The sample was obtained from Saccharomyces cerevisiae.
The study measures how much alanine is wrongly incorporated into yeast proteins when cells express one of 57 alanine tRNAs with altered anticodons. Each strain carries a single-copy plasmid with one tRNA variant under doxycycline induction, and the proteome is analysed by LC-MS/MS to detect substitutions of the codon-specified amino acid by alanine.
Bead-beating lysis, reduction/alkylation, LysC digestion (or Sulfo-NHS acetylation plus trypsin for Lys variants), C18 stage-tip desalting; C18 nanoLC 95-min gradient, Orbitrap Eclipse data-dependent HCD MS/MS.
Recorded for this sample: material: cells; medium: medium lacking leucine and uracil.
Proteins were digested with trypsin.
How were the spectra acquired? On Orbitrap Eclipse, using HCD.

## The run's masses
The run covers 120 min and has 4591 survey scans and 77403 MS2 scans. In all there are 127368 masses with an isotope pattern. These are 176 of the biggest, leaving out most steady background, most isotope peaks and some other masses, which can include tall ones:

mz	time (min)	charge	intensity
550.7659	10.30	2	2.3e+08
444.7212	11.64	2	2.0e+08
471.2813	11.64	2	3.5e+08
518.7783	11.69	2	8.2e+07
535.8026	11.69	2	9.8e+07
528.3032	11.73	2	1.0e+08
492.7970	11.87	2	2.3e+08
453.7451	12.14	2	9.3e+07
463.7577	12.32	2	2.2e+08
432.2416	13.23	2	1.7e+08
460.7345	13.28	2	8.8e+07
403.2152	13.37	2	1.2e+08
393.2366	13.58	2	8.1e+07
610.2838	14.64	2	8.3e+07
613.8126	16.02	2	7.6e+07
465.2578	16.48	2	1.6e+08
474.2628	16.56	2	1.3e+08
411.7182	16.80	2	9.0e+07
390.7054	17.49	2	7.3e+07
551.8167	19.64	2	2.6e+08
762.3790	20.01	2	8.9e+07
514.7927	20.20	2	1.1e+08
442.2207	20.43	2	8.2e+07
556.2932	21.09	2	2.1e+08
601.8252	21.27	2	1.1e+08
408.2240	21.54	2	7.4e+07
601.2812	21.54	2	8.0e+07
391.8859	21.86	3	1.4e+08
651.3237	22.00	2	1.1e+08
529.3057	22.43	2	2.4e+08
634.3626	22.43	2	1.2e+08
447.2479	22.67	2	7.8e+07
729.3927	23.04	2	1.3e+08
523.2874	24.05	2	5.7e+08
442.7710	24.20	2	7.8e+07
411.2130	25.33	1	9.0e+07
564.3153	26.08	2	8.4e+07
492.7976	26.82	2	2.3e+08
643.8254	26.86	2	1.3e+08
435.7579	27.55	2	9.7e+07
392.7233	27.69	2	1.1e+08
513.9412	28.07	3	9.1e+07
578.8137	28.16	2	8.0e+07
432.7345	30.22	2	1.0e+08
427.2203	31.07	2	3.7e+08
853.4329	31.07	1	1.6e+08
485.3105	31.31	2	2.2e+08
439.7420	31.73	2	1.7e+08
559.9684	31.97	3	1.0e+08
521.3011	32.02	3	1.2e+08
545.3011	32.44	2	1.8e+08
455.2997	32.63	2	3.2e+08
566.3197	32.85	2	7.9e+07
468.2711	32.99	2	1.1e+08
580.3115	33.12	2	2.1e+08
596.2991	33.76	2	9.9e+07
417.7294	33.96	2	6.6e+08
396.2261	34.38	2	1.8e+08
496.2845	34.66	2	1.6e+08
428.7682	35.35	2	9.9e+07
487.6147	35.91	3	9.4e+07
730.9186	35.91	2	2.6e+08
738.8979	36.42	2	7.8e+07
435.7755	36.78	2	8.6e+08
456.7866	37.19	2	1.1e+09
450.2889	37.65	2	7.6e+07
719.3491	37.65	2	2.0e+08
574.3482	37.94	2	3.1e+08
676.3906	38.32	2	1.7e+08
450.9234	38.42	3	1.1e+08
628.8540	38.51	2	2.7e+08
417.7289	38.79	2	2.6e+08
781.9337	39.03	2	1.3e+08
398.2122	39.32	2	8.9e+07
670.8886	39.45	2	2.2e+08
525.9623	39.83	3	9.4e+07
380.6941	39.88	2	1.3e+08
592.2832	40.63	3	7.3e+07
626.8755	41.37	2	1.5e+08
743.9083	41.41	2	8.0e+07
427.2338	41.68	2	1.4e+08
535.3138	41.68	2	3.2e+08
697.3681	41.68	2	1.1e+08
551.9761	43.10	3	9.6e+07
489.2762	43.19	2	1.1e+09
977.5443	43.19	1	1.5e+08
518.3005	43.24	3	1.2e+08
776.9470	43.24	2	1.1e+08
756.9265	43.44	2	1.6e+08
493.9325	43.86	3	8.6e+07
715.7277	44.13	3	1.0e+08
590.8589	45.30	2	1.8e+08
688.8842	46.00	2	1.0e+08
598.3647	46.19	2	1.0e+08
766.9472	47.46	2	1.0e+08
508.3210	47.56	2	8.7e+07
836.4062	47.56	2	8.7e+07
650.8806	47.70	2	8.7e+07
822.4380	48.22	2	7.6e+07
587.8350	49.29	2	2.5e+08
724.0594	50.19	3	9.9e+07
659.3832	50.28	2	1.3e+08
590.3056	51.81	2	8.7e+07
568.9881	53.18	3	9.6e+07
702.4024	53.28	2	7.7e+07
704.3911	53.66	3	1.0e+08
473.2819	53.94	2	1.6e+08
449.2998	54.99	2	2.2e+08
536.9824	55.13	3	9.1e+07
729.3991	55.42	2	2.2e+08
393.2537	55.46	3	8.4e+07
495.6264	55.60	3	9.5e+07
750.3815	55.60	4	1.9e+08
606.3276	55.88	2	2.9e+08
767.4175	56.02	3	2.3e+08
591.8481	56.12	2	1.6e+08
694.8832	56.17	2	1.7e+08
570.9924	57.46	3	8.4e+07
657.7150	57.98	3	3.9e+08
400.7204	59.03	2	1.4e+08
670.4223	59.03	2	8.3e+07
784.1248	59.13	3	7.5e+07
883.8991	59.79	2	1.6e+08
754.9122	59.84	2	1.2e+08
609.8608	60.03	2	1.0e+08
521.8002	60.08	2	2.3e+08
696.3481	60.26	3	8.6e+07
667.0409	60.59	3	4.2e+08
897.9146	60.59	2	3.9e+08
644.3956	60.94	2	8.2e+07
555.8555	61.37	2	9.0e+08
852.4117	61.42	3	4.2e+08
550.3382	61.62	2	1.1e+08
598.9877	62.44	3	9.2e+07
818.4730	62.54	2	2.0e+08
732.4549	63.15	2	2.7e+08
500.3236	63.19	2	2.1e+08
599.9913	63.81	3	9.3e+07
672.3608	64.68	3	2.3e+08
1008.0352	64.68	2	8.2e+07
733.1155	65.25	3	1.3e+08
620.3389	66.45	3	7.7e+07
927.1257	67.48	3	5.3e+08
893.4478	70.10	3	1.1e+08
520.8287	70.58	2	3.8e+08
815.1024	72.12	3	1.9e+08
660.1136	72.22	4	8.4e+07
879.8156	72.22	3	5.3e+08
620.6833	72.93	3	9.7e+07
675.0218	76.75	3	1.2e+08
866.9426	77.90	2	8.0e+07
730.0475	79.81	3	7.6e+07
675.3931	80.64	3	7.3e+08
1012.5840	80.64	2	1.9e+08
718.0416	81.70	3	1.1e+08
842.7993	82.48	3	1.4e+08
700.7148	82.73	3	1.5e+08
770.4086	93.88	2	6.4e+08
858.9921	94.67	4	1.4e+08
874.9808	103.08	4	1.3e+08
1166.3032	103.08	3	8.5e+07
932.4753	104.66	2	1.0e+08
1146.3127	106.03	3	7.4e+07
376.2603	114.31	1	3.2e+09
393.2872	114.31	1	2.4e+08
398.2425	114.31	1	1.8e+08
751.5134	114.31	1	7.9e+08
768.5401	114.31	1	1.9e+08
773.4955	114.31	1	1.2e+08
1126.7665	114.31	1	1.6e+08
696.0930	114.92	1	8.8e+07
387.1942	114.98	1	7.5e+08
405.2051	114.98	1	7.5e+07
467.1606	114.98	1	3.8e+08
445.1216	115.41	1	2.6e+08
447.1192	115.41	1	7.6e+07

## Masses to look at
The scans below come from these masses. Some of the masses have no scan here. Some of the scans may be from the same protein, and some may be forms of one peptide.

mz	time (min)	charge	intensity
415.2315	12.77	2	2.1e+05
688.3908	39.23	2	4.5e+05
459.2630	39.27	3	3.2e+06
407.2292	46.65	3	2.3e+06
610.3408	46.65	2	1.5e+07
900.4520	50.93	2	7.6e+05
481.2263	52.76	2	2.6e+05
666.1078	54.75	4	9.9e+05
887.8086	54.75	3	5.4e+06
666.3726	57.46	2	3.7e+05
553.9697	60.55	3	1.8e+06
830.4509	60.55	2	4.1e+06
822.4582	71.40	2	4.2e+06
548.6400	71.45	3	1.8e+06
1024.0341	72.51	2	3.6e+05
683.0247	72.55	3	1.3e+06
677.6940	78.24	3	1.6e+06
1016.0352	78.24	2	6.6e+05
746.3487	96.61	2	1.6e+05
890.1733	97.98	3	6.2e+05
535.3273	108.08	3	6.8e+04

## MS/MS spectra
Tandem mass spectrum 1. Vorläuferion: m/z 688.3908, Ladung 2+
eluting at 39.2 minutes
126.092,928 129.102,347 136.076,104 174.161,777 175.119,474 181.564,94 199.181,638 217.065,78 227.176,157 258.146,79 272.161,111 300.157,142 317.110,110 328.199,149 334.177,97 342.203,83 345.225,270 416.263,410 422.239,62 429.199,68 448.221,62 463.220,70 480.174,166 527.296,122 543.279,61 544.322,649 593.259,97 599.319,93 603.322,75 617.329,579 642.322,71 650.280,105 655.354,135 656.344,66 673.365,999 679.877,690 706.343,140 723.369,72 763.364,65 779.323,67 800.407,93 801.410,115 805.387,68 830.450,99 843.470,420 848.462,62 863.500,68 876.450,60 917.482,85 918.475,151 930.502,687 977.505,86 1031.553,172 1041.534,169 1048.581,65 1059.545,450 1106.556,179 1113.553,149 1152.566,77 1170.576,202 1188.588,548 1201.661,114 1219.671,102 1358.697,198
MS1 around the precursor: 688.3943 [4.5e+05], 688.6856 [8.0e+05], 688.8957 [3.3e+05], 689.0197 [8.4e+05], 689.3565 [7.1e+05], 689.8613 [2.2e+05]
Ion assignments:
175.119 y1 +R
345.225 y2 +K[Acetyl]
863.500 y6
1219.671 y9 +LNE
642.322 b5
805.387 b6 +Y
918.475 b7 +L
1031.553 b8 +I
1201.661 b9 +K[Acetyl]
328.199 y2-NH3
679.877 parent-NH3++
126.092 imm. K(ac)-NH3
136.076 imm. Y
ID: RLNEEYLIK[Acetyl]R
How sure: very high, 99%

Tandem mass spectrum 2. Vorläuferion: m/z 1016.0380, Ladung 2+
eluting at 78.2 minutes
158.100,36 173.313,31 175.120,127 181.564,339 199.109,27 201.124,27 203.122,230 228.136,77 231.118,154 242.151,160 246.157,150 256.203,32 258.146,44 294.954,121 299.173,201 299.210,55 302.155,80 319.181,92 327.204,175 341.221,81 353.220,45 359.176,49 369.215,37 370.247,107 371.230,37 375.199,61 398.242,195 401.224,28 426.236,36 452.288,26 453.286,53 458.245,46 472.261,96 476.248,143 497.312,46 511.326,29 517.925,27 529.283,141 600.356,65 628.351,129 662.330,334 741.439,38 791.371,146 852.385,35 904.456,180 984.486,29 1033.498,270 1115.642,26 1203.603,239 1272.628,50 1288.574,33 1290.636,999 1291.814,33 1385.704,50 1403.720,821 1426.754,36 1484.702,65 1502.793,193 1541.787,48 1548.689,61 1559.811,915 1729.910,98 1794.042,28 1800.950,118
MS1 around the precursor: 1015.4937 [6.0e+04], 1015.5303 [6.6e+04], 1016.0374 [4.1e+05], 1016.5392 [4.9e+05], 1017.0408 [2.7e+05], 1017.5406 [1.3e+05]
Ion assignments:
175.120 y1 +R
246.157 y2 +A
375.199 y3 +E
476.248 y4 +T
662.330 y5 +W
791.371 y6 +E
904.456 y7 +L
1033.498 y8 +E
1203.603 y9 +K[Acetyl]
1290.636 y10 +S
1403.720 y11 +I
1502.793 y12 +V
1559.811 y13 +G
1729.910 y14 +K[Acetyl]
1800.950 y15 +A
231.118 b2 +MV
302.155 b3 +A
472.261 b4 +K[Acetyl]
529.283 b5 +G
628.351 b6 +V
741.439 b7 +I
1272.628 y10-H2O
1385.704 y11-H2O
1541.787 y13-H2O
203.122 a2
600.356 a6
201.124 IS internal
228.136 K[Acetyl]G internal
242.151 AK[Acetyl] internal
258.146 SK[Acetyl] internal
299.173 AK[Acetyl]G internal
327.204 K[Acetyl]GV internal
341.221 VAK[Acetyl] internal
353.220 ISK[Acetyl]-H2O internal
371.230 ISK[Acetyl] internal
398.242 VAK[Acetyl]G internal
ID: MVAK[Acetyl]GVISK[Acetyl]ELEWTEAR
How sure: high, 90%

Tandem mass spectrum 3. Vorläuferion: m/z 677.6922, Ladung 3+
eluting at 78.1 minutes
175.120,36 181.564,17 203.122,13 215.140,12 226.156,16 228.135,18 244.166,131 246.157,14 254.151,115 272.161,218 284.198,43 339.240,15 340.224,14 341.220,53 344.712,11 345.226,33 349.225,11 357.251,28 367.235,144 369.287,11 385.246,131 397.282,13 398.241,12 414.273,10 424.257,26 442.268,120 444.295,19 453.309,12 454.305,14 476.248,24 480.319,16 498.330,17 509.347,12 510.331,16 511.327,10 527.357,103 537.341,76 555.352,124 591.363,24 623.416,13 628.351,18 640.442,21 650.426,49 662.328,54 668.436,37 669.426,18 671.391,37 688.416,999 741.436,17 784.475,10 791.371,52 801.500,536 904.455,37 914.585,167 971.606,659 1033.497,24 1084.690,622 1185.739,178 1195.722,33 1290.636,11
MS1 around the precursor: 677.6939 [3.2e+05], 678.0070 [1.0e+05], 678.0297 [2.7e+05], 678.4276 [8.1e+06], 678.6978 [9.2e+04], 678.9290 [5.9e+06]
Ion assignments:
175.120 y1 +R
246.157 y2 +A
476.248 y4 +TE
662.328 y5 +W
791.371 y6 +E
904.455 y7 +L
1033.497 y8 +E
1290.636 y10 +SK[Acetyl]
628.351 b6
741.436 b7 +I
203.122 a2
ID: MVAK[Acetyl]GVISK[Acetyl]ELEWTEAR
How sure: very low, 25%

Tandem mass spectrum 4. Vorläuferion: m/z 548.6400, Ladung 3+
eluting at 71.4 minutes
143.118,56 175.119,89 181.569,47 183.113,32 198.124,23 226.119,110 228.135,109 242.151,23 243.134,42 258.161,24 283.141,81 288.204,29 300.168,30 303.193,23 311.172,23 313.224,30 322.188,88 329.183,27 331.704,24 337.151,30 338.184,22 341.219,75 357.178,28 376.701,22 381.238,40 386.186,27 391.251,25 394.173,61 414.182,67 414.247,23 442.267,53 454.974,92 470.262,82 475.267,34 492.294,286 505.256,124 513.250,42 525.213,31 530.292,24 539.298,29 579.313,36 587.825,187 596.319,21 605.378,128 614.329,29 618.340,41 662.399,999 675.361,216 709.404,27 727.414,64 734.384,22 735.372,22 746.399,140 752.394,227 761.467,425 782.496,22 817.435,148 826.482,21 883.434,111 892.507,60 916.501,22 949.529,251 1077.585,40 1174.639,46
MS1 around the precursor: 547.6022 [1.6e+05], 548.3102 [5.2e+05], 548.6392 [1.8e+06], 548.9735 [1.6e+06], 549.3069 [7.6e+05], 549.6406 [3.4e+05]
Ion assignments:
175.119 y1 +R
322.188 y2 +F
492.294 y3 +K[Acetyl]
605.378 y4 +I
303.193 y4++
662.399 y5 +G
331.704 y5++
761.467 y6 +V
381.238 y6++
892.507 y7 +M
949.529 y8 +G
475.267 y8++
1077.585 y9 +Q
539.298 y9++
1174.639 y10 +P
587.825 y10++
228.135 b3 +AGV
341.219 b4 +L
470.262 b5 +E
752.394 b8 +PQG
883.434 b9 +M
579.313 y10-NH3++
734.384 b8-H2O
735.372 b8-NH3
313.224 a4
442.267 a5
198.124 PQ-CO internal
226.119 PQ internal
243.134 LE internal
283.141 PQG internal
414.182 PQGM internal
513.250 PQGMV internal
143.118 imm. K(ac)
ID: AGVLEPQGMVGIK[Acetyl]FR
How sure: very high, 99%

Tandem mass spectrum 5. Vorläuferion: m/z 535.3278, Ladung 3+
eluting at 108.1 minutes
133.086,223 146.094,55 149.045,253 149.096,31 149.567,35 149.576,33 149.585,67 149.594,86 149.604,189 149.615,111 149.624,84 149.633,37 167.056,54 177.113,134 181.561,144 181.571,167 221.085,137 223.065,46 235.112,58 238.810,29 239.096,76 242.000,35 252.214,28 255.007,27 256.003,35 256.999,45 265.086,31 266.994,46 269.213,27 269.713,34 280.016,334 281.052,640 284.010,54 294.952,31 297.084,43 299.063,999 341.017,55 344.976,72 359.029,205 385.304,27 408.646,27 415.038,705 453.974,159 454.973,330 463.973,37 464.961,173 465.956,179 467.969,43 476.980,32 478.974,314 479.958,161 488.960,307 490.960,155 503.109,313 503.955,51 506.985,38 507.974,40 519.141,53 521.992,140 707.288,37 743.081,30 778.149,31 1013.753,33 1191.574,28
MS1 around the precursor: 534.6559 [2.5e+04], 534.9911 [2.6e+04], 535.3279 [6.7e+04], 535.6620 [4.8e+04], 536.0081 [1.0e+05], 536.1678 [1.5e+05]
Ion assignments: no ion series assigned
ID: unidentified

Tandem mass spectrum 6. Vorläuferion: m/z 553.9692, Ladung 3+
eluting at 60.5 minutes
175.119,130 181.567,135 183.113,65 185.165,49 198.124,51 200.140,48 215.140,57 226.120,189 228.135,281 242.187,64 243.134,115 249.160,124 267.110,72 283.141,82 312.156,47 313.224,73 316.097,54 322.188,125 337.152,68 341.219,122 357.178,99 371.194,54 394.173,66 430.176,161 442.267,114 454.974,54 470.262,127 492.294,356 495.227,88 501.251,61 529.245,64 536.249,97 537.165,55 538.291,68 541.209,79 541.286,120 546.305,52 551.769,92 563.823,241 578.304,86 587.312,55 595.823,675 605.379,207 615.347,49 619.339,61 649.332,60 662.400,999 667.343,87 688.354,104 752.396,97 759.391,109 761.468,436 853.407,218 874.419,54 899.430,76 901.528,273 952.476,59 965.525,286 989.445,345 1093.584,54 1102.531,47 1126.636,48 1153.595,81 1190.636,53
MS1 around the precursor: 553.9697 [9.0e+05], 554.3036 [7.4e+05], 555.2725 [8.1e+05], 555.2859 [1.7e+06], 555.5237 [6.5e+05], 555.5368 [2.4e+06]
Compared with scan 4, the neutral mass is about 15.99 Da heavier. The peaks in common include scan 4's b5, b8, y1, y2, y3, y4, y5 and y6. Shifted by that mass, divided by the ion's charge: scan 4's b9 to 899.430, y8 to 965.525, y9 to 1093.584, y10 to 1190.636, y10++ to 595.823.
Ion assignments:
175.119 y1 +R
322.188 y2 +F
492.294 y3 +K[Acetyl]
605.379 y4 +I
662.400 y5 +G
761.468 y6 +V
965.525 y8 +GM[Oxidation]
1093.584 y9 +Q
1190.636 y10 +P
595.823 y10++
228.135 b3 +AGV
341.219 b4 +L
470.262 b5 +E
752.396 b8 +PQG
899.430 b9 +M[Oxidation]
901.528 y8-CH4SO
1126.636 y10-CH4SO
563.823 y10-CH4SO++
587.312 y10-NH3++
200.140 a3
313.224 a4
442.267 a5
198.124 PQ-CO internal
215.140 LE-CO internal
226.120 PQ internal
243.134 LE internal
283.141 PQG internal
430.176 PQGM[Oxidation] internal
529.245 PQGM[Oxidation]V internal
ID: AGVLEPQGM[Oxidation]VGIK[Acetyl]FR
How sure: very high, 99%

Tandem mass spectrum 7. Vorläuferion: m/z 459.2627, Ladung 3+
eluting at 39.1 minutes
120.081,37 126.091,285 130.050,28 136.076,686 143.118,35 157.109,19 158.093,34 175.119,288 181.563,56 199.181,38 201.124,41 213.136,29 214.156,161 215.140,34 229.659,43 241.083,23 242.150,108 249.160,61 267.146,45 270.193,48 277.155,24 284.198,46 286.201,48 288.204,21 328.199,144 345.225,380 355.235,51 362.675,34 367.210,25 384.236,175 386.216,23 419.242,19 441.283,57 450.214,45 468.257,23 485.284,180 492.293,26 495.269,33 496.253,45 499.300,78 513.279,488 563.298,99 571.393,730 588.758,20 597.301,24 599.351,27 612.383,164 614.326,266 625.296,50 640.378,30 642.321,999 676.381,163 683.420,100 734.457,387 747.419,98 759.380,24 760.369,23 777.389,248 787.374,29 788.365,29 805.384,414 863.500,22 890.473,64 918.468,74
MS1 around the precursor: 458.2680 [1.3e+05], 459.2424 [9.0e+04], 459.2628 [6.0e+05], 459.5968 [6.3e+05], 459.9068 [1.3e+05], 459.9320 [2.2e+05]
Same neutral mass as scan 1, at another charge and at about the same time. Recurring here: that scan's b5, b6, b7, y1, y2 and y6.
Ion assignments:
175.119 y1 +R
345.225 y2 +K[Acetyl]
229.659 y3++ +I
571.393 y4 +L
286.201 y4++
734.457 y5 +Y
863.500 y6 +E
270.193 b2 +RL
384.236 b3 +N
513.279 b4 +E
642.321 b5 +E
805.384 b6 +Y
918.468 b7 +L
157.109 y1-H2O
158.093 y1-NH3
328.199 y2-NH3
441.283 y3-NH3
367.210 b3-NH3
495.269 b4-H2O
496.253 b4-NH3
625.296 b5-NH3
787.374 b6-H2O
788.365 b6-NH3
485.284 a4
614.326 a5
777.389 a6
890.473 a7
249.160 YL-CO internal
277.155 YL internal
284.198 IK[Acetyl] internal
126.091 imm. K(ac)-NH3
136.076 imm. Y
143.118 imm. K(ac)
ID: RLNEEYLIK[Acetyl]R
How sure: very high, 99%

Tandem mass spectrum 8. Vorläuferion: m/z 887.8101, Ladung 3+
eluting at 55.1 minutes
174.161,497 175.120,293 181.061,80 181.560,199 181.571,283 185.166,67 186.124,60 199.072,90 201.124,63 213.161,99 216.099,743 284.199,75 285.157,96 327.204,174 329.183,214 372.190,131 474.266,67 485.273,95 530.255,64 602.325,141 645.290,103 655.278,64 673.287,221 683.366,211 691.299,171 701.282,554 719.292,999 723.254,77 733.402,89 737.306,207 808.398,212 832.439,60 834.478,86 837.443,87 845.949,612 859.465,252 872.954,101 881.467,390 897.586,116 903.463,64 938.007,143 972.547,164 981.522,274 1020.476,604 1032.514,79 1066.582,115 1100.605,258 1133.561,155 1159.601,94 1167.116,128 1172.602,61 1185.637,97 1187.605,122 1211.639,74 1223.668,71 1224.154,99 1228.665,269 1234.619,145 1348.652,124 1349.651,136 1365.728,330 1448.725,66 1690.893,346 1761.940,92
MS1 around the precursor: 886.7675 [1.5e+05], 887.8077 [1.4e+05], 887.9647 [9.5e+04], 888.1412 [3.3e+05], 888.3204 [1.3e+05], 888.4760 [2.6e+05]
Ion assignments:
175.120 y1 +R
474.266 y4 +LAD
602.325 y5 +Q
859.465 y7 +SK[Acetyl]
972.547 y8 +I
1100.605 y9 +Q
1228.665 y10 +Q
1365.728 y11 +H
683.366 y11++
1690.893 y14 +PEV
845.949 y14++
1761.940 y15 +A
881.467 y15++
938.007 y16++ +L
981.522 y17++ +S
1066.582 y18++ +K[Acetyl]
1167.116 y20++ +SN
1223.668 y21++ +L
216.099 b2 +SQ
329.183 b3 +L
530.255 b5 +SN
1211.639 y10-NH3
837.443 y14-NH3++
872.954 y15-NH3++
199.072 b2-NH3
201.124 LS internal
285.157 NK[Acetyl] internal
372.190 SNK[Acetyl] internal
485.273 LSNK[Acetyl] internal
ID: SQLSNK[Acetyl]SLAPEVHQQISK[Acetyl]QLADR
How sure: high, 90%

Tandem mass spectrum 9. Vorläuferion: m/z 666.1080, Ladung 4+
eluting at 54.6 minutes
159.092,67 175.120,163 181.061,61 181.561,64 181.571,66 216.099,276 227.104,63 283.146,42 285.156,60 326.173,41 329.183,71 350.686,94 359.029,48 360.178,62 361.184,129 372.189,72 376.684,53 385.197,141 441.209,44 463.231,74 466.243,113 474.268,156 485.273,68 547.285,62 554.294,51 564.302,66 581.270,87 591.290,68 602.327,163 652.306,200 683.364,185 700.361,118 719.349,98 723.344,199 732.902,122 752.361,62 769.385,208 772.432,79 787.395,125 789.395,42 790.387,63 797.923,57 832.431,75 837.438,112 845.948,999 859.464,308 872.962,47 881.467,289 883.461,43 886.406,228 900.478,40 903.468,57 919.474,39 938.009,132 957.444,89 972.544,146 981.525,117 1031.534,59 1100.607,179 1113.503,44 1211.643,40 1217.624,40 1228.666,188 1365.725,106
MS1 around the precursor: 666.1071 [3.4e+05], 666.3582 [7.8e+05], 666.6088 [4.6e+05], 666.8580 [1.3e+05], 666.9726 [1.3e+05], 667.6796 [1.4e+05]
The same neutral mass as scan 8, in a different charge state. Recurring here: scan 8's y9, y10, y11, y11++, y14++, y15++, y16++ and y17++.
Ion assignments:
175.120 y1 +R
361.184 y3 +AD
474.268 y4 +L
602.327 y5 +Q
772.432 y6 +K[Acetyl]
859.464 y7 +S
972.544 y8 +I
1100.607 y9 +Q
1228.666 y10 +Q
1365.725 y11 +H
683.364 y11++
732.902 y12++ +V
845.948 y14++ +PE
564.302 y14+++
881.467 y15++ +A
938.009 y16++ +L
981.525 y17++ +S
216.099 b2 +SQ
329.183 b3 +L
700.361 b6 +SNK[Acetyl]
350.686 b6++
787.395 b7 +S
900.478 b8 +L
1211.643 y10-NH3
837.438 y14-NH3++
872.962 y15-NH3++
769.385 b7-H2O
385.197 b7-H2O++
883.461 b8-NH3
227.104 PE internal
285.156 NK[Acetyl] internal
326.173 PEV internal
372.189 SNK[Acetyl] internal
463.231 PEVH internal
485.273 LSNK[Acetyl] internal
591.290 PEVHQ internal
719.349 PEVHQQ internal
ID: SQLSNK[Acetyl]SLAPEVHQQISK[Acetyl]QLADR
How sure: high, 90%

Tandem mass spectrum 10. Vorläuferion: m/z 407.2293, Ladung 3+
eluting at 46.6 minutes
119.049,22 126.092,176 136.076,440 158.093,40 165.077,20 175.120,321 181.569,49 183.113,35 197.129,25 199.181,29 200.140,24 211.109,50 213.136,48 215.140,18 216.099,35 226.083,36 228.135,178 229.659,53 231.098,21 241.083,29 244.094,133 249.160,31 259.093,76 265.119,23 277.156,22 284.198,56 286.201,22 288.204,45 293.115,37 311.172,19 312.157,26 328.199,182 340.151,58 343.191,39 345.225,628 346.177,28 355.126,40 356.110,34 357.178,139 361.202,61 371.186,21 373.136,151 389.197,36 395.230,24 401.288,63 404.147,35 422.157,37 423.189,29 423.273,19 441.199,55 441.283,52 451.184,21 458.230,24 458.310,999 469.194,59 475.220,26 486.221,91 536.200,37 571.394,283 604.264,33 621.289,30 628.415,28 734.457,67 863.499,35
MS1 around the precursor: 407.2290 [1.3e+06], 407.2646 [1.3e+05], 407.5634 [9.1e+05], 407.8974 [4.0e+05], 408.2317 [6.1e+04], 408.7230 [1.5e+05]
Against scan 7, the neutral mass is about 156.10 Da lighter. Recurring here: that scan's y1, y2, y3++, y4, y4++, y5 and y6. Shifted by that mass: scan 7's b3 to 228.135 (b2 here), b4 to 357.178 (b3 here), b5 to 486.221 (b4 here).
Ion assignments:
175.120 y1 +R
345.225 y2 +K[Acetyl]
458.310 y3 +I
229.659 y3++
571.394 y4 +L
286.201 y4++
734.457 y5 +Y
863.499 y6 +E
228.135 b2 +LN
357.178 b3 +E
486.221 b4 +E
158.093 y1-NH3
328.199 y2-NH3
441.283 y3-NH3
211.109 b2-NH3
340.151 b3-NH3
469.194 b4-NH3
200.140 a2
216.099 NE-CO internal
226.083 NE-H2O internal
231.098 EE-CO internal
241.083 EE-H2O internal
244.094 NE internal
249.160 YL-CO internal
259.093 EE internal
265.119 EY-CO internal
277.156 YL internal
284.198 IK[Acetyl] internal
293.115 EY internal
355.126 NEE-H2O internal
373.136 NEE internal
404.147 EEY-H2O internal
422.157 EEY internal
536.200 NEEY internal
126.092 imm. K(ac)-NH3
136.076 imm. Y
ID: LNEEYLIK[Acetyl]R
How sure: very high, 99%

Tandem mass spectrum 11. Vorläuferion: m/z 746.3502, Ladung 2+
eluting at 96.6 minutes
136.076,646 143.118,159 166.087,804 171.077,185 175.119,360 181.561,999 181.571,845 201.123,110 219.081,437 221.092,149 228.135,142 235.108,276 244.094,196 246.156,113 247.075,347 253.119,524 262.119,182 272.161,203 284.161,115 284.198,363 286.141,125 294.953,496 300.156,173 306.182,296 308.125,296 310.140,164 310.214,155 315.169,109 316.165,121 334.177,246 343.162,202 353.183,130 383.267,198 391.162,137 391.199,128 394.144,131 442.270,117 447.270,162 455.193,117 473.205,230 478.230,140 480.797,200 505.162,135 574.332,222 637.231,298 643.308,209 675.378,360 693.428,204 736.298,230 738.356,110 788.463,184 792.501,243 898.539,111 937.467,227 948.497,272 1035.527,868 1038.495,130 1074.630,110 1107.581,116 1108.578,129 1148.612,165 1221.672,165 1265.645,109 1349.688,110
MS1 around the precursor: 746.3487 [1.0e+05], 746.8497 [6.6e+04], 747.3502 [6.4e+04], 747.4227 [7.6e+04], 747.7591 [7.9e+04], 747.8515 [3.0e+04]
Ion assignments:
166.087 y1 +F
253.119 y2 +S
310.140 y3 +G
473.205 y4 +Y
643.308 y5 +K[Acetyl]
247.075 b2 +DM
394.144 b3 +F
637.231 b5 +NE
736.298 b6 +V
235.108 y2-H2O
455.193 y4-H2O
219.081 a2
308.125 YGS internal
343.162 NEV internal
383.267 VLK[Acetyl] internal
391.162 FNE internal
391.199 K[Acetyl]YG internal
478.230 K[Acetyl]YGS internal
136.076 imm. Y
143.118 imm. K(ac)
ID: DMFNEVLK[Acetyl]YGSF
How sure: very high, 99%

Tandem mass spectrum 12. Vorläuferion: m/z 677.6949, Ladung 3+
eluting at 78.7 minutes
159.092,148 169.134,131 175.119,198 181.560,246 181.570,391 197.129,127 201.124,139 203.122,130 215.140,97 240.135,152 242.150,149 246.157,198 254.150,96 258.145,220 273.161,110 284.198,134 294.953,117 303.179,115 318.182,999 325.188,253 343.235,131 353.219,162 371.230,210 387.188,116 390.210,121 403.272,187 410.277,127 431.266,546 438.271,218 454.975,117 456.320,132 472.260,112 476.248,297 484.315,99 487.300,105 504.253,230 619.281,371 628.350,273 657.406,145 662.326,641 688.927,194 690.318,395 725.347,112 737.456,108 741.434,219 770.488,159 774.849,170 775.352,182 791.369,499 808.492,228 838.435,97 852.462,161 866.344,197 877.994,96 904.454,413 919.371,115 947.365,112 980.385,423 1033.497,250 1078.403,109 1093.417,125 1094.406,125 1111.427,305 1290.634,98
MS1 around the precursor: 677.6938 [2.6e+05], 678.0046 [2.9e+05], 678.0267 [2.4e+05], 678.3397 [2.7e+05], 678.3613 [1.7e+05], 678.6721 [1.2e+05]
Same neutral mass as scan 2, at another charge. Shared peaks include that scan's y1, y2, y4, y5, y6, y7, y8 and y10.
Ion assignments:
175.119 y1 +R
246.157 y2 +A
476.248 y4 +TE
662.326 y5 +W
791.369 y6 +E
904.454 y7 +L
1033.497 y8 +E
1290.634 y10 +SK[Acetyl]
472.260 b4
628.350 b6 +GV
741.434 b7 +I
203.122 a2
353.219 ISK[Acetyl]-H2O internal
371.230 ISK[Acetyl] internal
387.188 SK[Acetyl]E internal
159.092 imm. W
ID: MVAK[Acetyl]GVISK[Acetyl]ELEWTEAR
How sure: high, 85%

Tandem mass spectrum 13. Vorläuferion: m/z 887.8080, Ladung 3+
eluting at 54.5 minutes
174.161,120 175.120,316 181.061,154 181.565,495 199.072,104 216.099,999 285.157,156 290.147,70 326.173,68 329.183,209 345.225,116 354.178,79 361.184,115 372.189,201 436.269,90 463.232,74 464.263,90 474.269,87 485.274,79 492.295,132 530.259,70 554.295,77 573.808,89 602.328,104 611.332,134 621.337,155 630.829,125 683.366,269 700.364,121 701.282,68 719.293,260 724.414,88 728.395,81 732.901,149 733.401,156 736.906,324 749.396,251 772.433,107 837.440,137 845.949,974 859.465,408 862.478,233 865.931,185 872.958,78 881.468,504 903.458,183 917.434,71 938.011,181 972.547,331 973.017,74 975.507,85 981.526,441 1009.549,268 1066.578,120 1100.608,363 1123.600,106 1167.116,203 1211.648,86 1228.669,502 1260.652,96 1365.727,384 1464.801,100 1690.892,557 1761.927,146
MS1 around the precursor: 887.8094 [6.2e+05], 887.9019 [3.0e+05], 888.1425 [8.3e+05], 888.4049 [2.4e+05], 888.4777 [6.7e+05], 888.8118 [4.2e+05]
The same neutral mass as scan 9, at another charge and at about the same time. Shared peaks include that scan's y10, y11, y11++, y12++, y14++, y15++, y16++ and y17++.
Ion assignments:
175.120 y1 +R
290.147 y2 +D
361.184 y3 +A
474.269 y4 +L
602.328 y5 +Q
772.433 y6 +K[Acetyl]
859.465 y7 +S
972.547 y8 +I
1100.608 y9 +Q
1228.669 y10 +Q
1365.727 y11 +H
683.366 y11++
1464.801 y12 +V
732.901 y12++
1690.892 y14 +PE
845.949 y14++
1761.927 y15 +A
881.468 y15++
938.011 y16++ +L
981.526 y17++ +S
1066.578 y18++ +K[Acetyl]
1123.600 y19++ +N
1167.116 y20++ +S
216.099 b2 +SQ
329.183 b3 +L
530.259 b5 +SN
700.364 b6 +K[Acetyl]
1211.648 y10-NH3
837.440 y14-NH3++
872.958 y15-NH3++
973.017 y17-NH3++
199.072 b2-NH3
285.157 NK[Acetyl] internal
326.173 PEV internal
354.178 SNK[Acetyl]-H2O internal
372.189 SNK[Acetyl] internal
463.232 PEVH internal
485.274 LSNK[Acetyl] internal
733.401 y12++ 13C
ID: SQLSNK[Acetyl]SLAPEVHQQISK[Acetyl]QLADR
How sure: high, 90%

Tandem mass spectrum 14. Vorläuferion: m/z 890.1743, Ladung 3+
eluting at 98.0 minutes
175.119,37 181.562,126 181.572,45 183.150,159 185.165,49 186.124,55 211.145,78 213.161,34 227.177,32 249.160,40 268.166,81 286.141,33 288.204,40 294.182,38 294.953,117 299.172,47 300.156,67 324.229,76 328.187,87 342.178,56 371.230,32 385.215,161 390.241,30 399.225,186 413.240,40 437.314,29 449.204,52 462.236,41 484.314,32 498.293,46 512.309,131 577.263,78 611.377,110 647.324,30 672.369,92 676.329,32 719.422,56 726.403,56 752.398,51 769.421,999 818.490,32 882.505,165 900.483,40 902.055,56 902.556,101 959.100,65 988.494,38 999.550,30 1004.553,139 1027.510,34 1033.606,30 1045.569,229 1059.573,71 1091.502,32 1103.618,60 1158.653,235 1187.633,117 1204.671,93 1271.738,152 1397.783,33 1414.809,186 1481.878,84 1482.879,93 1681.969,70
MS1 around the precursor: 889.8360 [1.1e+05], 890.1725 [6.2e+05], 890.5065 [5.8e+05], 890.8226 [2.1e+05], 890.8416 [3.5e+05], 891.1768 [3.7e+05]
Ion assignments:
175.119 y1 +R
288.204 y2 +L
672.369 y6
769.421 y7 +P
385.215 y7++
882.505 y8 +I
1045.569 y9 +Y
1158.653 y10 +I
1271.738 y11 +I
1481.878 y13 +PI
213.161 b2 +IV
328.187 b3 +D
399.225 b4 +A
512.309 b5 +L
611.377 b6 +V
726.403 b7 +D
1059.573 b9 +YK[Acetyl]
1187.633 b10 +Q
752.398 y7-NH3
185.165 a2
371.230 a4
484.314 a5
183.150 PI-CO internal
211.145 PI internal
227.177 II internal
286.141 VDA internal
299.172 K[Acetyl]Q internal
300.156 DAL internal
324.229 PII internal
390.241 IIY internal
437.314 PIII internal
449.204 DYK[Acetyl] internal
462.236 YK[Acetyl]Q internal
577.263 DYK[Acetyl]Q internal
1482.879 y13 13C
ID: IVDALVDYK[Acetyl]QPIIIYIPPTGELR
How sure: very high, 99%

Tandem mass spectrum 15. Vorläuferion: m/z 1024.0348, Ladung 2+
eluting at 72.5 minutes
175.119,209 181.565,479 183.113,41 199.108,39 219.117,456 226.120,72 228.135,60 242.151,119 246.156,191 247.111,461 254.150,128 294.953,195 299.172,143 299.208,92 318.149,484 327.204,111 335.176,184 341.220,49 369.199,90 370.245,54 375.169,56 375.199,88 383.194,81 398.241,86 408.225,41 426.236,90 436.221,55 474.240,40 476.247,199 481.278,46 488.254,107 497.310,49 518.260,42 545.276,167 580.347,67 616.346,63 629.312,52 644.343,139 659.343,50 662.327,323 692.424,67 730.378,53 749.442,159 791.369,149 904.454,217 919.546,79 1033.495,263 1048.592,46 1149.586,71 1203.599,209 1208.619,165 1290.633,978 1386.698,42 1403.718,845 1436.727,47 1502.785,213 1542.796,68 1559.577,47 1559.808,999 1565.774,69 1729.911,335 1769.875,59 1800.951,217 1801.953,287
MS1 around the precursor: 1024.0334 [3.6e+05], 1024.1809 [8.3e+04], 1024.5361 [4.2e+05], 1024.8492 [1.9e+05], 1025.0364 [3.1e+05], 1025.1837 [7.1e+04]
Relative to scan 12, the neutral mass is about 15.99 Da heavier. The peaks in common include that scan's y1, y2, y4, y5, y6, y7, y8 and y10. Shifted by that mass: that scan's b4 to 488.254, b6 to 644.343.
Ion assignments:
175.119 y1 +R
246.156 y2 +A
375.199 y3 +E
476.247 y4 +T
662.327 y5 +W
791.369 y6 +E
904.454 y7 +L
1033.495 y8 +E
1203.599 y9 +K[Acetyl]
1290.633 y10 +S
1403.718 y11 +I
1502.785 y12 +V
1559.808 y13 +G
1729.911 y14 +K[Acetyl]
1800.951 y15 +A
247.111 b2 +M[Oxidation]V
318.149 b3 +A
488.254 b4 +K[Acetyl]
545.276 b5 +G
644.343 b6 +V
1386.698 y11-NH3
183.113 b2-CH4SO
254.150 b3-CH4SO
481.278 b5-CH4SO
580.347 b6-CH4SO
219.117 a2
616.346 a6
228.135 K[Acetyl]G internal
242.151 AK[Acetyl] internal
299.172 AK[Acetyl]G internal
327.204 K[Acetyl]GV internal
341.220 VAK[Acetyl] internal
398.241 VAK[Acetyl]G internal
1801.953 y15 13C
ID: M[Oxidation]VAK[Acetyl]GVISK[Acetyl]ELEWTEAR
How sure: high, 90%

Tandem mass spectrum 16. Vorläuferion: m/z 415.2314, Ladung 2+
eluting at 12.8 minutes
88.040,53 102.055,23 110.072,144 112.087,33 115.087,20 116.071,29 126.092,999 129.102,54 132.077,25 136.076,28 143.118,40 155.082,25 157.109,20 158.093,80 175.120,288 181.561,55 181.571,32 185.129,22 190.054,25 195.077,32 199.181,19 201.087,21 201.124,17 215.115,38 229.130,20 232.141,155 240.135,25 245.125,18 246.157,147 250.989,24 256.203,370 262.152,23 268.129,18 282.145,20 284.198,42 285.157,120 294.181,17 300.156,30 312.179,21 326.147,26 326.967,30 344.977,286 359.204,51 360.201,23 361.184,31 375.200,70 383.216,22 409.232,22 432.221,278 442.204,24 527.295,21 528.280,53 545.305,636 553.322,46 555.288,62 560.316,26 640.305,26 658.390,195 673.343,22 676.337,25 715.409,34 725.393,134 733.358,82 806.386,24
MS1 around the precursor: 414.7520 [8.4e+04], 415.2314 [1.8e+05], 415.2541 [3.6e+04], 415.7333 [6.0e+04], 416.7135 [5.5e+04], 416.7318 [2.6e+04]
Ion assignments:
175.120 y1 +R
232.141 y2 +G
361.184 y3 +E
432.221 y4 +A
545.305 y5 +I
715.409 y6 +K[Acetyl]
285.157 b2 +NK[Acetyl]
157.109 y1-H2O
158.093 y1-NH3
215.115 y2-NH3
527.295 y5-H2O
528.280 y5-NH3
268.129 b2-NH3
102.055 imm. E
112.087 imm. R-NH3
126.092 imm. K(ac)-NH3
143.118 imm. K(ac)
ID: NK[Acetyl]IAEGR
How sure: very high, 99%

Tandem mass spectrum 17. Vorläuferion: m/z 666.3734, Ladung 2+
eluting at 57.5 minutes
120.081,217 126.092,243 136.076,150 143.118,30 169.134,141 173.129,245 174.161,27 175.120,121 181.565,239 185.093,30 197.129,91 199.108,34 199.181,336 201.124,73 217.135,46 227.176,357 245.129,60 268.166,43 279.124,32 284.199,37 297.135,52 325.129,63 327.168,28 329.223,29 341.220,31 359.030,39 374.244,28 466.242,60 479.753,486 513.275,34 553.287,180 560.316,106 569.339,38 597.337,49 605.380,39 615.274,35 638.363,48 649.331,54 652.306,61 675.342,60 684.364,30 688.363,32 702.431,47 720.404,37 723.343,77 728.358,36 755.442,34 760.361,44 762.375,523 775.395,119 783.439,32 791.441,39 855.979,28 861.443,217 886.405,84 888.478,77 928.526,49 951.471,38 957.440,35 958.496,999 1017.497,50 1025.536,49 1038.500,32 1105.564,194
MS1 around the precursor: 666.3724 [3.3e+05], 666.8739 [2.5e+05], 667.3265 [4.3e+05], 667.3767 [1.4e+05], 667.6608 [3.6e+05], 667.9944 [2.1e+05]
Ion assignments:
175.120 y1 +R
560.316 y4 +K[Acetyl]NT
675.342 y5 +D
762.375 y6 +S
861.443 y7 +V
958.496 y8 +P
479.753 y8++
1105.564 y9 +F
553.287 y9++
227.176 b2 +LL
374.244 b3 +F
199.181 a2
169.134 PV-CO internal
197.129 PV internal
217.135 FP-CO internal
245.129 FP internal
120.081 imm. F
126.092 imm. K(ac)-NH3
143.118 imm. K(ac)
ID: LLFPVSDK[Acetyl]NTR
How sure: very high, 99%

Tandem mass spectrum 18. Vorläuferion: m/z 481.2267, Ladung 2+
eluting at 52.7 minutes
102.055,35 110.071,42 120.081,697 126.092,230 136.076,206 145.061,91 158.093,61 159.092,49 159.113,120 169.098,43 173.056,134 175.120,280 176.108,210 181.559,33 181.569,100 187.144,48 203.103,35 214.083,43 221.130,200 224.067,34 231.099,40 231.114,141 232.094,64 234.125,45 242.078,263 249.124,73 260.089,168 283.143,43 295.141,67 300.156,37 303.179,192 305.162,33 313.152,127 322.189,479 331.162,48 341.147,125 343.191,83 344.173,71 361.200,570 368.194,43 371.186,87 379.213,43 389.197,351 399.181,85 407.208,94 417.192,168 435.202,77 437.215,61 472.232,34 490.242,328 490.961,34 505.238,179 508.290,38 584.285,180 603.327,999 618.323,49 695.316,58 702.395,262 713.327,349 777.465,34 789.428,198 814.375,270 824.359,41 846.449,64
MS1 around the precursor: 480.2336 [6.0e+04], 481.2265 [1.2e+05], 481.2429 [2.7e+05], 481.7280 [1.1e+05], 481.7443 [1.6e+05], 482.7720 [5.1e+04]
Ion assignments:
175.120 y1 +R
322.189 y2 +F
437.215 y3 +D
584.285 y4 +F
713.327 y5 +E
814.375 y6 +T
249.124 b2 +FT
158.093 y1-NH3
305.162 y2-NH3
695.316 y5-H2O
399.181 y6-NH3++
231.114 b2-H2O
221.130 a2
102.055 imm. E
120.081 imm. F
ID: FTEFDFR
How sure: very high, 98%

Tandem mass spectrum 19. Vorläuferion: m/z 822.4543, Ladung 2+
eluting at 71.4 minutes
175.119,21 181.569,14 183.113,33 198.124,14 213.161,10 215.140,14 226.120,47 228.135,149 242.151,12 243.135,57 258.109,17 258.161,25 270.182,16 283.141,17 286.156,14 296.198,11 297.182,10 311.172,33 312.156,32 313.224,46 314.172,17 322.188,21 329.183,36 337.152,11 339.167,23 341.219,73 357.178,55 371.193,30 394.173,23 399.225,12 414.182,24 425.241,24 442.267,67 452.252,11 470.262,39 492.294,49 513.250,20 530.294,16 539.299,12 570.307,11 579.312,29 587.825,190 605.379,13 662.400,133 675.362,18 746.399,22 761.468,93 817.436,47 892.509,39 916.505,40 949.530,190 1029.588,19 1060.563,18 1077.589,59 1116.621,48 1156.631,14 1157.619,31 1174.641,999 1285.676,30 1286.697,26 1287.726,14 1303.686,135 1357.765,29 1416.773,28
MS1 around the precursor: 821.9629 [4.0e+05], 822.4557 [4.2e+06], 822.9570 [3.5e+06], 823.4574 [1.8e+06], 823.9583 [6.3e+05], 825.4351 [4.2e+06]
The same neutral mass as scan 4, at another charge and at about the same time. Recurring here: that scan's y5, y6, y7, y8, y9, y9++, y10 and y10++.
Ion assignments:
175.119 y1 +R
322.188 y2 +F
492.294 y3 +K[Acetyl]
605.379 y4 +I
662.400 y5 +G
761.468 y6 +V
892.509 y7 +M
949.530 y8 +G
1077.589 y9 +Q
539.299 y9++
1174.641 y10 +P
587.825 y10++
1303.686 y11 +E
1416.773 y12 +L
228.135 b3 +AGV
341.219 b4 +L
470.262 b5 +E
1060.563 y9-NH3
1157.619 y10-NH3
579.312 y10-NH3++
1285.676 y11-H2O
452.252 b5-H2O
313.224 a4
442.267 a5
198.124 PQ-CO internal
213.161 VL internal
215.140 LE-CO internal
226.120 PQ internal
243.135 LE internal
270.182 GVL internal
283.141 PQG internal
399.225 GVLE internal
414.182 PQGM internal
513.250 PQGMV internal
ID: AGVLEPQGMVGIK[Acetyl]FR
How sure: very high, 99%

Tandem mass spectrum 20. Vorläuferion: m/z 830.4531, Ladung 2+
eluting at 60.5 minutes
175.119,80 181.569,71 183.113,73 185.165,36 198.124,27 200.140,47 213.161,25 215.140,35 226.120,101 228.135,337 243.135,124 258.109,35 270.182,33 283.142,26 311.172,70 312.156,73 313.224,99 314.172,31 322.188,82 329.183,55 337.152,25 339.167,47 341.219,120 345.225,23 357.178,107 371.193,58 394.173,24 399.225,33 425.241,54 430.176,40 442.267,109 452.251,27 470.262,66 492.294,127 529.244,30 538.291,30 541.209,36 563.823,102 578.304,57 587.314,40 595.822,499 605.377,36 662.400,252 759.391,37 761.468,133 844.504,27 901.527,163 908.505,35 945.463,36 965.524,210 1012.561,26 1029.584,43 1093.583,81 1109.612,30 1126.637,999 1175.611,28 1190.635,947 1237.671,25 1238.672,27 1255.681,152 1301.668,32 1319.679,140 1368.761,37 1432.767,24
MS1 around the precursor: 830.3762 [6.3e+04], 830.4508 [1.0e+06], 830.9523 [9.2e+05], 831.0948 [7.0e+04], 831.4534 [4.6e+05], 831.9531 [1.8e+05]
Same neutral mass as scan 6, at another charge and at about the same time. Shared peaks include that scan's y3, y4, y5, y6, y8, y9, y10 and y10++.
Ion assignments:
175.119 y1 +R
322.188 y2 +F
492.294 y3 +K[Acetyl]
605.377 y4 +I
662.400 y5 +G
761.468 y6 +V
908.505 y7 +M[Oxidation]
965.524 y8 +G
1093.583 y9 +Q
1190.635 y10 +P
595.822 y10++
1319.679 y11 +E
1432.767 y12 +L
228.135 b3 +AGV
341.219 b4 +L
470.262 b5 +E
844.504 y7-CH4SO
901.527 y8-CH4SO
1029.584 y9-CH4SO
1126.637 y10-CH4SO
563.823 y10-CH4SO++
587.314 y10-NH3++
1255.681 y11-CH4SO
1301.668 y11-H2O
1368.761 y12-CH4SO
452.251 b5-H2O
200.140 a3
313.224 a4
442.267 a5
185.165 VL-CO internal
198.124 PQ-CO internal
213.161 VL internal
215.140 LE-CO internal
226.120 PQ internal
243.135 LE internal
270.182 GVL internal
283.142 PQG internal
399.225 GVLE internal
430.176 PQGM[Oxidation] internal
529.244 PQGM[Oxidation]V internal
ID: AGVLEPQGM[Oxidation]VGIK[Acetyl]FR
How sure: very high, 99%

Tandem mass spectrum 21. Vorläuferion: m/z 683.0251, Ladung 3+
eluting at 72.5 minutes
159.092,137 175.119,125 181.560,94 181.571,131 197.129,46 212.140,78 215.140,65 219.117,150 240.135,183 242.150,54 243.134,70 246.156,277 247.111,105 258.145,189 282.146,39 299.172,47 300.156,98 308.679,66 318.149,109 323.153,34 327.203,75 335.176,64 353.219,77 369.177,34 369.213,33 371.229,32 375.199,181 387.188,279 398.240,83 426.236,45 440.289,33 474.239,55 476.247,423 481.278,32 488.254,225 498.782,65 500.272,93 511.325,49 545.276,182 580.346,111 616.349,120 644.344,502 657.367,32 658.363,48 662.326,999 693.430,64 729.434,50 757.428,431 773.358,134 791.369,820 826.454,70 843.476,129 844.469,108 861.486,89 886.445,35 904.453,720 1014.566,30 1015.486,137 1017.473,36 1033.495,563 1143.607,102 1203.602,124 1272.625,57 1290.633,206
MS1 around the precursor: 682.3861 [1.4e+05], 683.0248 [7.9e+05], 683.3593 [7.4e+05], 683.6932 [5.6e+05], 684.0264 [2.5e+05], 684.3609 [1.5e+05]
The same neutral mass as scan 15, in a different charge state and at about the same time. Recurring here: scan 15's y3, y4, y5, y6, y7, y8, y9 and y10.
Ion assignments:
175.119 y1 +R
246.156 y2 +A
375.199 y3 +E
476.247 y4 +T
662.326 y5 +W
791.369 y6 +E
904.453 y7 +L
1033.495 y8 +E
1203.602 y9 +K[Acetyl]
1290.633 y10 +S
247.111 b2 +M[Oxidation]V
318.149 b3 +A
488.254 b4 +K[Acetyl]
545.276 b5 +G
644.344 b6 +V
757.428 b7 +I
1014.566 b9 +SK[Acetyl]
1143.607 b10 +E
323.153 y5-NH3++
773.358 y6-H2O
886.445 y7-H2O
1015.486 y8-H2O
1272.625 y10-H2O
481.278 b5-CH4SO
580.346 b6-CH4SO
693.430 b7-CH4SO
826.454 b8-H2O
498.782 b9-H2O++
219.117 a2
616.349 a6
729.434 a7
215.140 EL-CO internal
240.135 SK[Acetyl]-H2O internal
242.150 AK[Acetyl] internal
243.134 EL internal
258.145 SK[Acetyl] internal
282.146 K[Acetyl]E-H2O internal
299.172 AK[Acetyl]G internal
300.156 K[Acetyl]E internal
327.203 K[Acetyl]GV internal
353.219 ISK[Acetyl]-H2O internal
369.177 SK[Acetyl]E-H2O internal
371.229 ISK[Acetyl] internal
387.188 SK[Acetyl]E internal
398.240 VAK[Acetyl]G internal
440.289 K[Acetyl]GVI internal
500.272 ISK[Acetyl]E internal
159.092 imm. W
ID: M[Oxidation]VAK[Acetyl]GVISK[Acetyl]ELEWTEAR
How sure: high, 90%

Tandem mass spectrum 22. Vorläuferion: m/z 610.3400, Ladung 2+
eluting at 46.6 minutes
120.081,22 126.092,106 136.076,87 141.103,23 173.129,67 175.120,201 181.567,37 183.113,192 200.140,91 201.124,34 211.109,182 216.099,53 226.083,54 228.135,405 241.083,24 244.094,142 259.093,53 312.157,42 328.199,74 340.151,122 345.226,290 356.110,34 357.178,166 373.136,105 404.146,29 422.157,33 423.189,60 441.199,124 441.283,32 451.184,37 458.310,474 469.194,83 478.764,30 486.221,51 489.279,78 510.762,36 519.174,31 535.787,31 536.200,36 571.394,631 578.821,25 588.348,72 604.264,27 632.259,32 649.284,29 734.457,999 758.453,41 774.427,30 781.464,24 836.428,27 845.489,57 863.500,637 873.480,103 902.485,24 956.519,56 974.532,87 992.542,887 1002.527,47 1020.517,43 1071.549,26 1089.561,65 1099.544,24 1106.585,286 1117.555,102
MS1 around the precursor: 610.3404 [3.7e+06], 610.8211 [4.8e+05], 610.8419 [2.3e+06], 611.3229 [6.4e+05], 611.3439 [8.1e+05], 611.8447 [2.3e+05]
Same neutral mass as scan 10, at another charge and at about the same time. Recurring here: scan 10's b3, b4, y1, y2, y3, y4, y5 and y6.
Ion assignments:
175.120 y1 +R
345.226 y2 +K[Acetyl]
458.310 y3 +I
571.394 y4 +L
734.457 y5 +Y
863.500 y6 +E
992.542 y7 +E
1106.585 y8 +N
228.135 b2 +LN
357.178 b3 +E
486.221 b4 +E
649.284 b5 +Y
328.199 y2-NH3
441.283 y3-NH3
845.489 y6-H2O
974.532 y7-H2O
1089.561 y8-NH3
211.109 b2-NH3
340.151 b3-NH3
469.194 b4-NH3
632.259 b5-NH3
200.140 a2
216.099 NE-CO internal
226.083 NE-H2O internal
241.083 EE-H2O internal
244.094 NE internal
259.093 EE internal
373.136 NEE internal
404.146 EEY-H2O internal
422.157 EEY internal
536.200 NEEY internal
126.092 imm. K(ac)-NH3
136.076 imm. Y
ID: LNEEYLIK[Acetyl]R
How sure: very high, 99%

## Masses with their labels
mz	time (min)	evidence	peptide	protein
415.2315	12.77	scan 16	NK[Acetyl]IAEGR	AXL1
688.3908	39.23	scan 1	RLNEEYLIK[Acetyl]R	ACC1
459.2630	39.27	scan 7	RLNEEYLIK[Acetyl]R	ACC1
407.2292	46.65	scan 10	LNEEYLIK[Acetyl]R	ACC1
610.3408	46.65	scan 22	LNEEYLIK[Acetyl]R	ACC1
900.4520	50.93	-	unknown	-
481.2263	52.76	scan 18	FTEFDFR	AXL1
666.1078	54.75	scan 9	SQLSNK[Acetyl]SLAPEVHQQISK[Acetyl]QLADR	ACC1
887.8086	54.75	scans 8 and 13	SQLSNK[Acetyl]SLAPEVHQQISK[Acetyl]QLADR	ACC1
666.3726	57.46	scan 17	LLFPVSDK[Acetyl]NTR	AXL1
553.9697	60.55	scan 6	AGVLEPQGM[Oxidation]VGIK[Acetyl]FR	ACC1
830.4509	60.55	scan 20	AGVLEPQGM[Oxidation]VGIK[Acetyl]FR	ACC1
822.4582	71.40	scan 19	AGVLEPQGMVGIK[Acetyl]FR	ACC1
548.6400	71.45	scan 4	AGVLEPQGMVGIK[Acetyl]FR	ACC1
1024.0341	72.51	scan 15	M[Oxidation]VAK[Acetyl]GVISK[Acetyl]ELEWTEAR	ACC1
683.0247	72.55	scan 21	M[Oxidation]VAK[Acetyl]GVISK[Acetyl]ELEWTEAR	ACC1
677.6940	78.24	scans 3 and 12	MVAK[Acetyl]GVISK[Acetyl]ELEWTEAR	ACC1
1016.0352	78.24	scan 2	MVAK[Acetyl]GVISK[Acetyl]ELEWTEAR	ACC1
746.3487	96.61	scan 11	DMFNEVLK[Acetyl]YGSF	ACC1
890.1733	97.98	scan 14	IVDALVDYK[Acetyl]QPIIIYIPPTGELR	ACC1
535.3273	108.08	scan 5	unknown	-

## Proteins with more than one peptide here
- Scans 1, 2, 4, 6, 7, 8, 9, 10, 11, 12, 13, 14, 15, 19, 20, 21 and 22: 7 peptides of Acetyl-CoA carboxylase (ACC1, Q00955). These scans cover residues 1962-1996, 2022-2036, 2056-2078, 2103-2119 and 2129-2138 of its 2233 residues. Scan 3 may belong here too.
- Scans 16, 17 and 18: 3 peptides of Putative protease AXL1 (AXL1, P40851). These scans cover residues 324-334, 965-971 and 1028-1034 of its 1208 residues.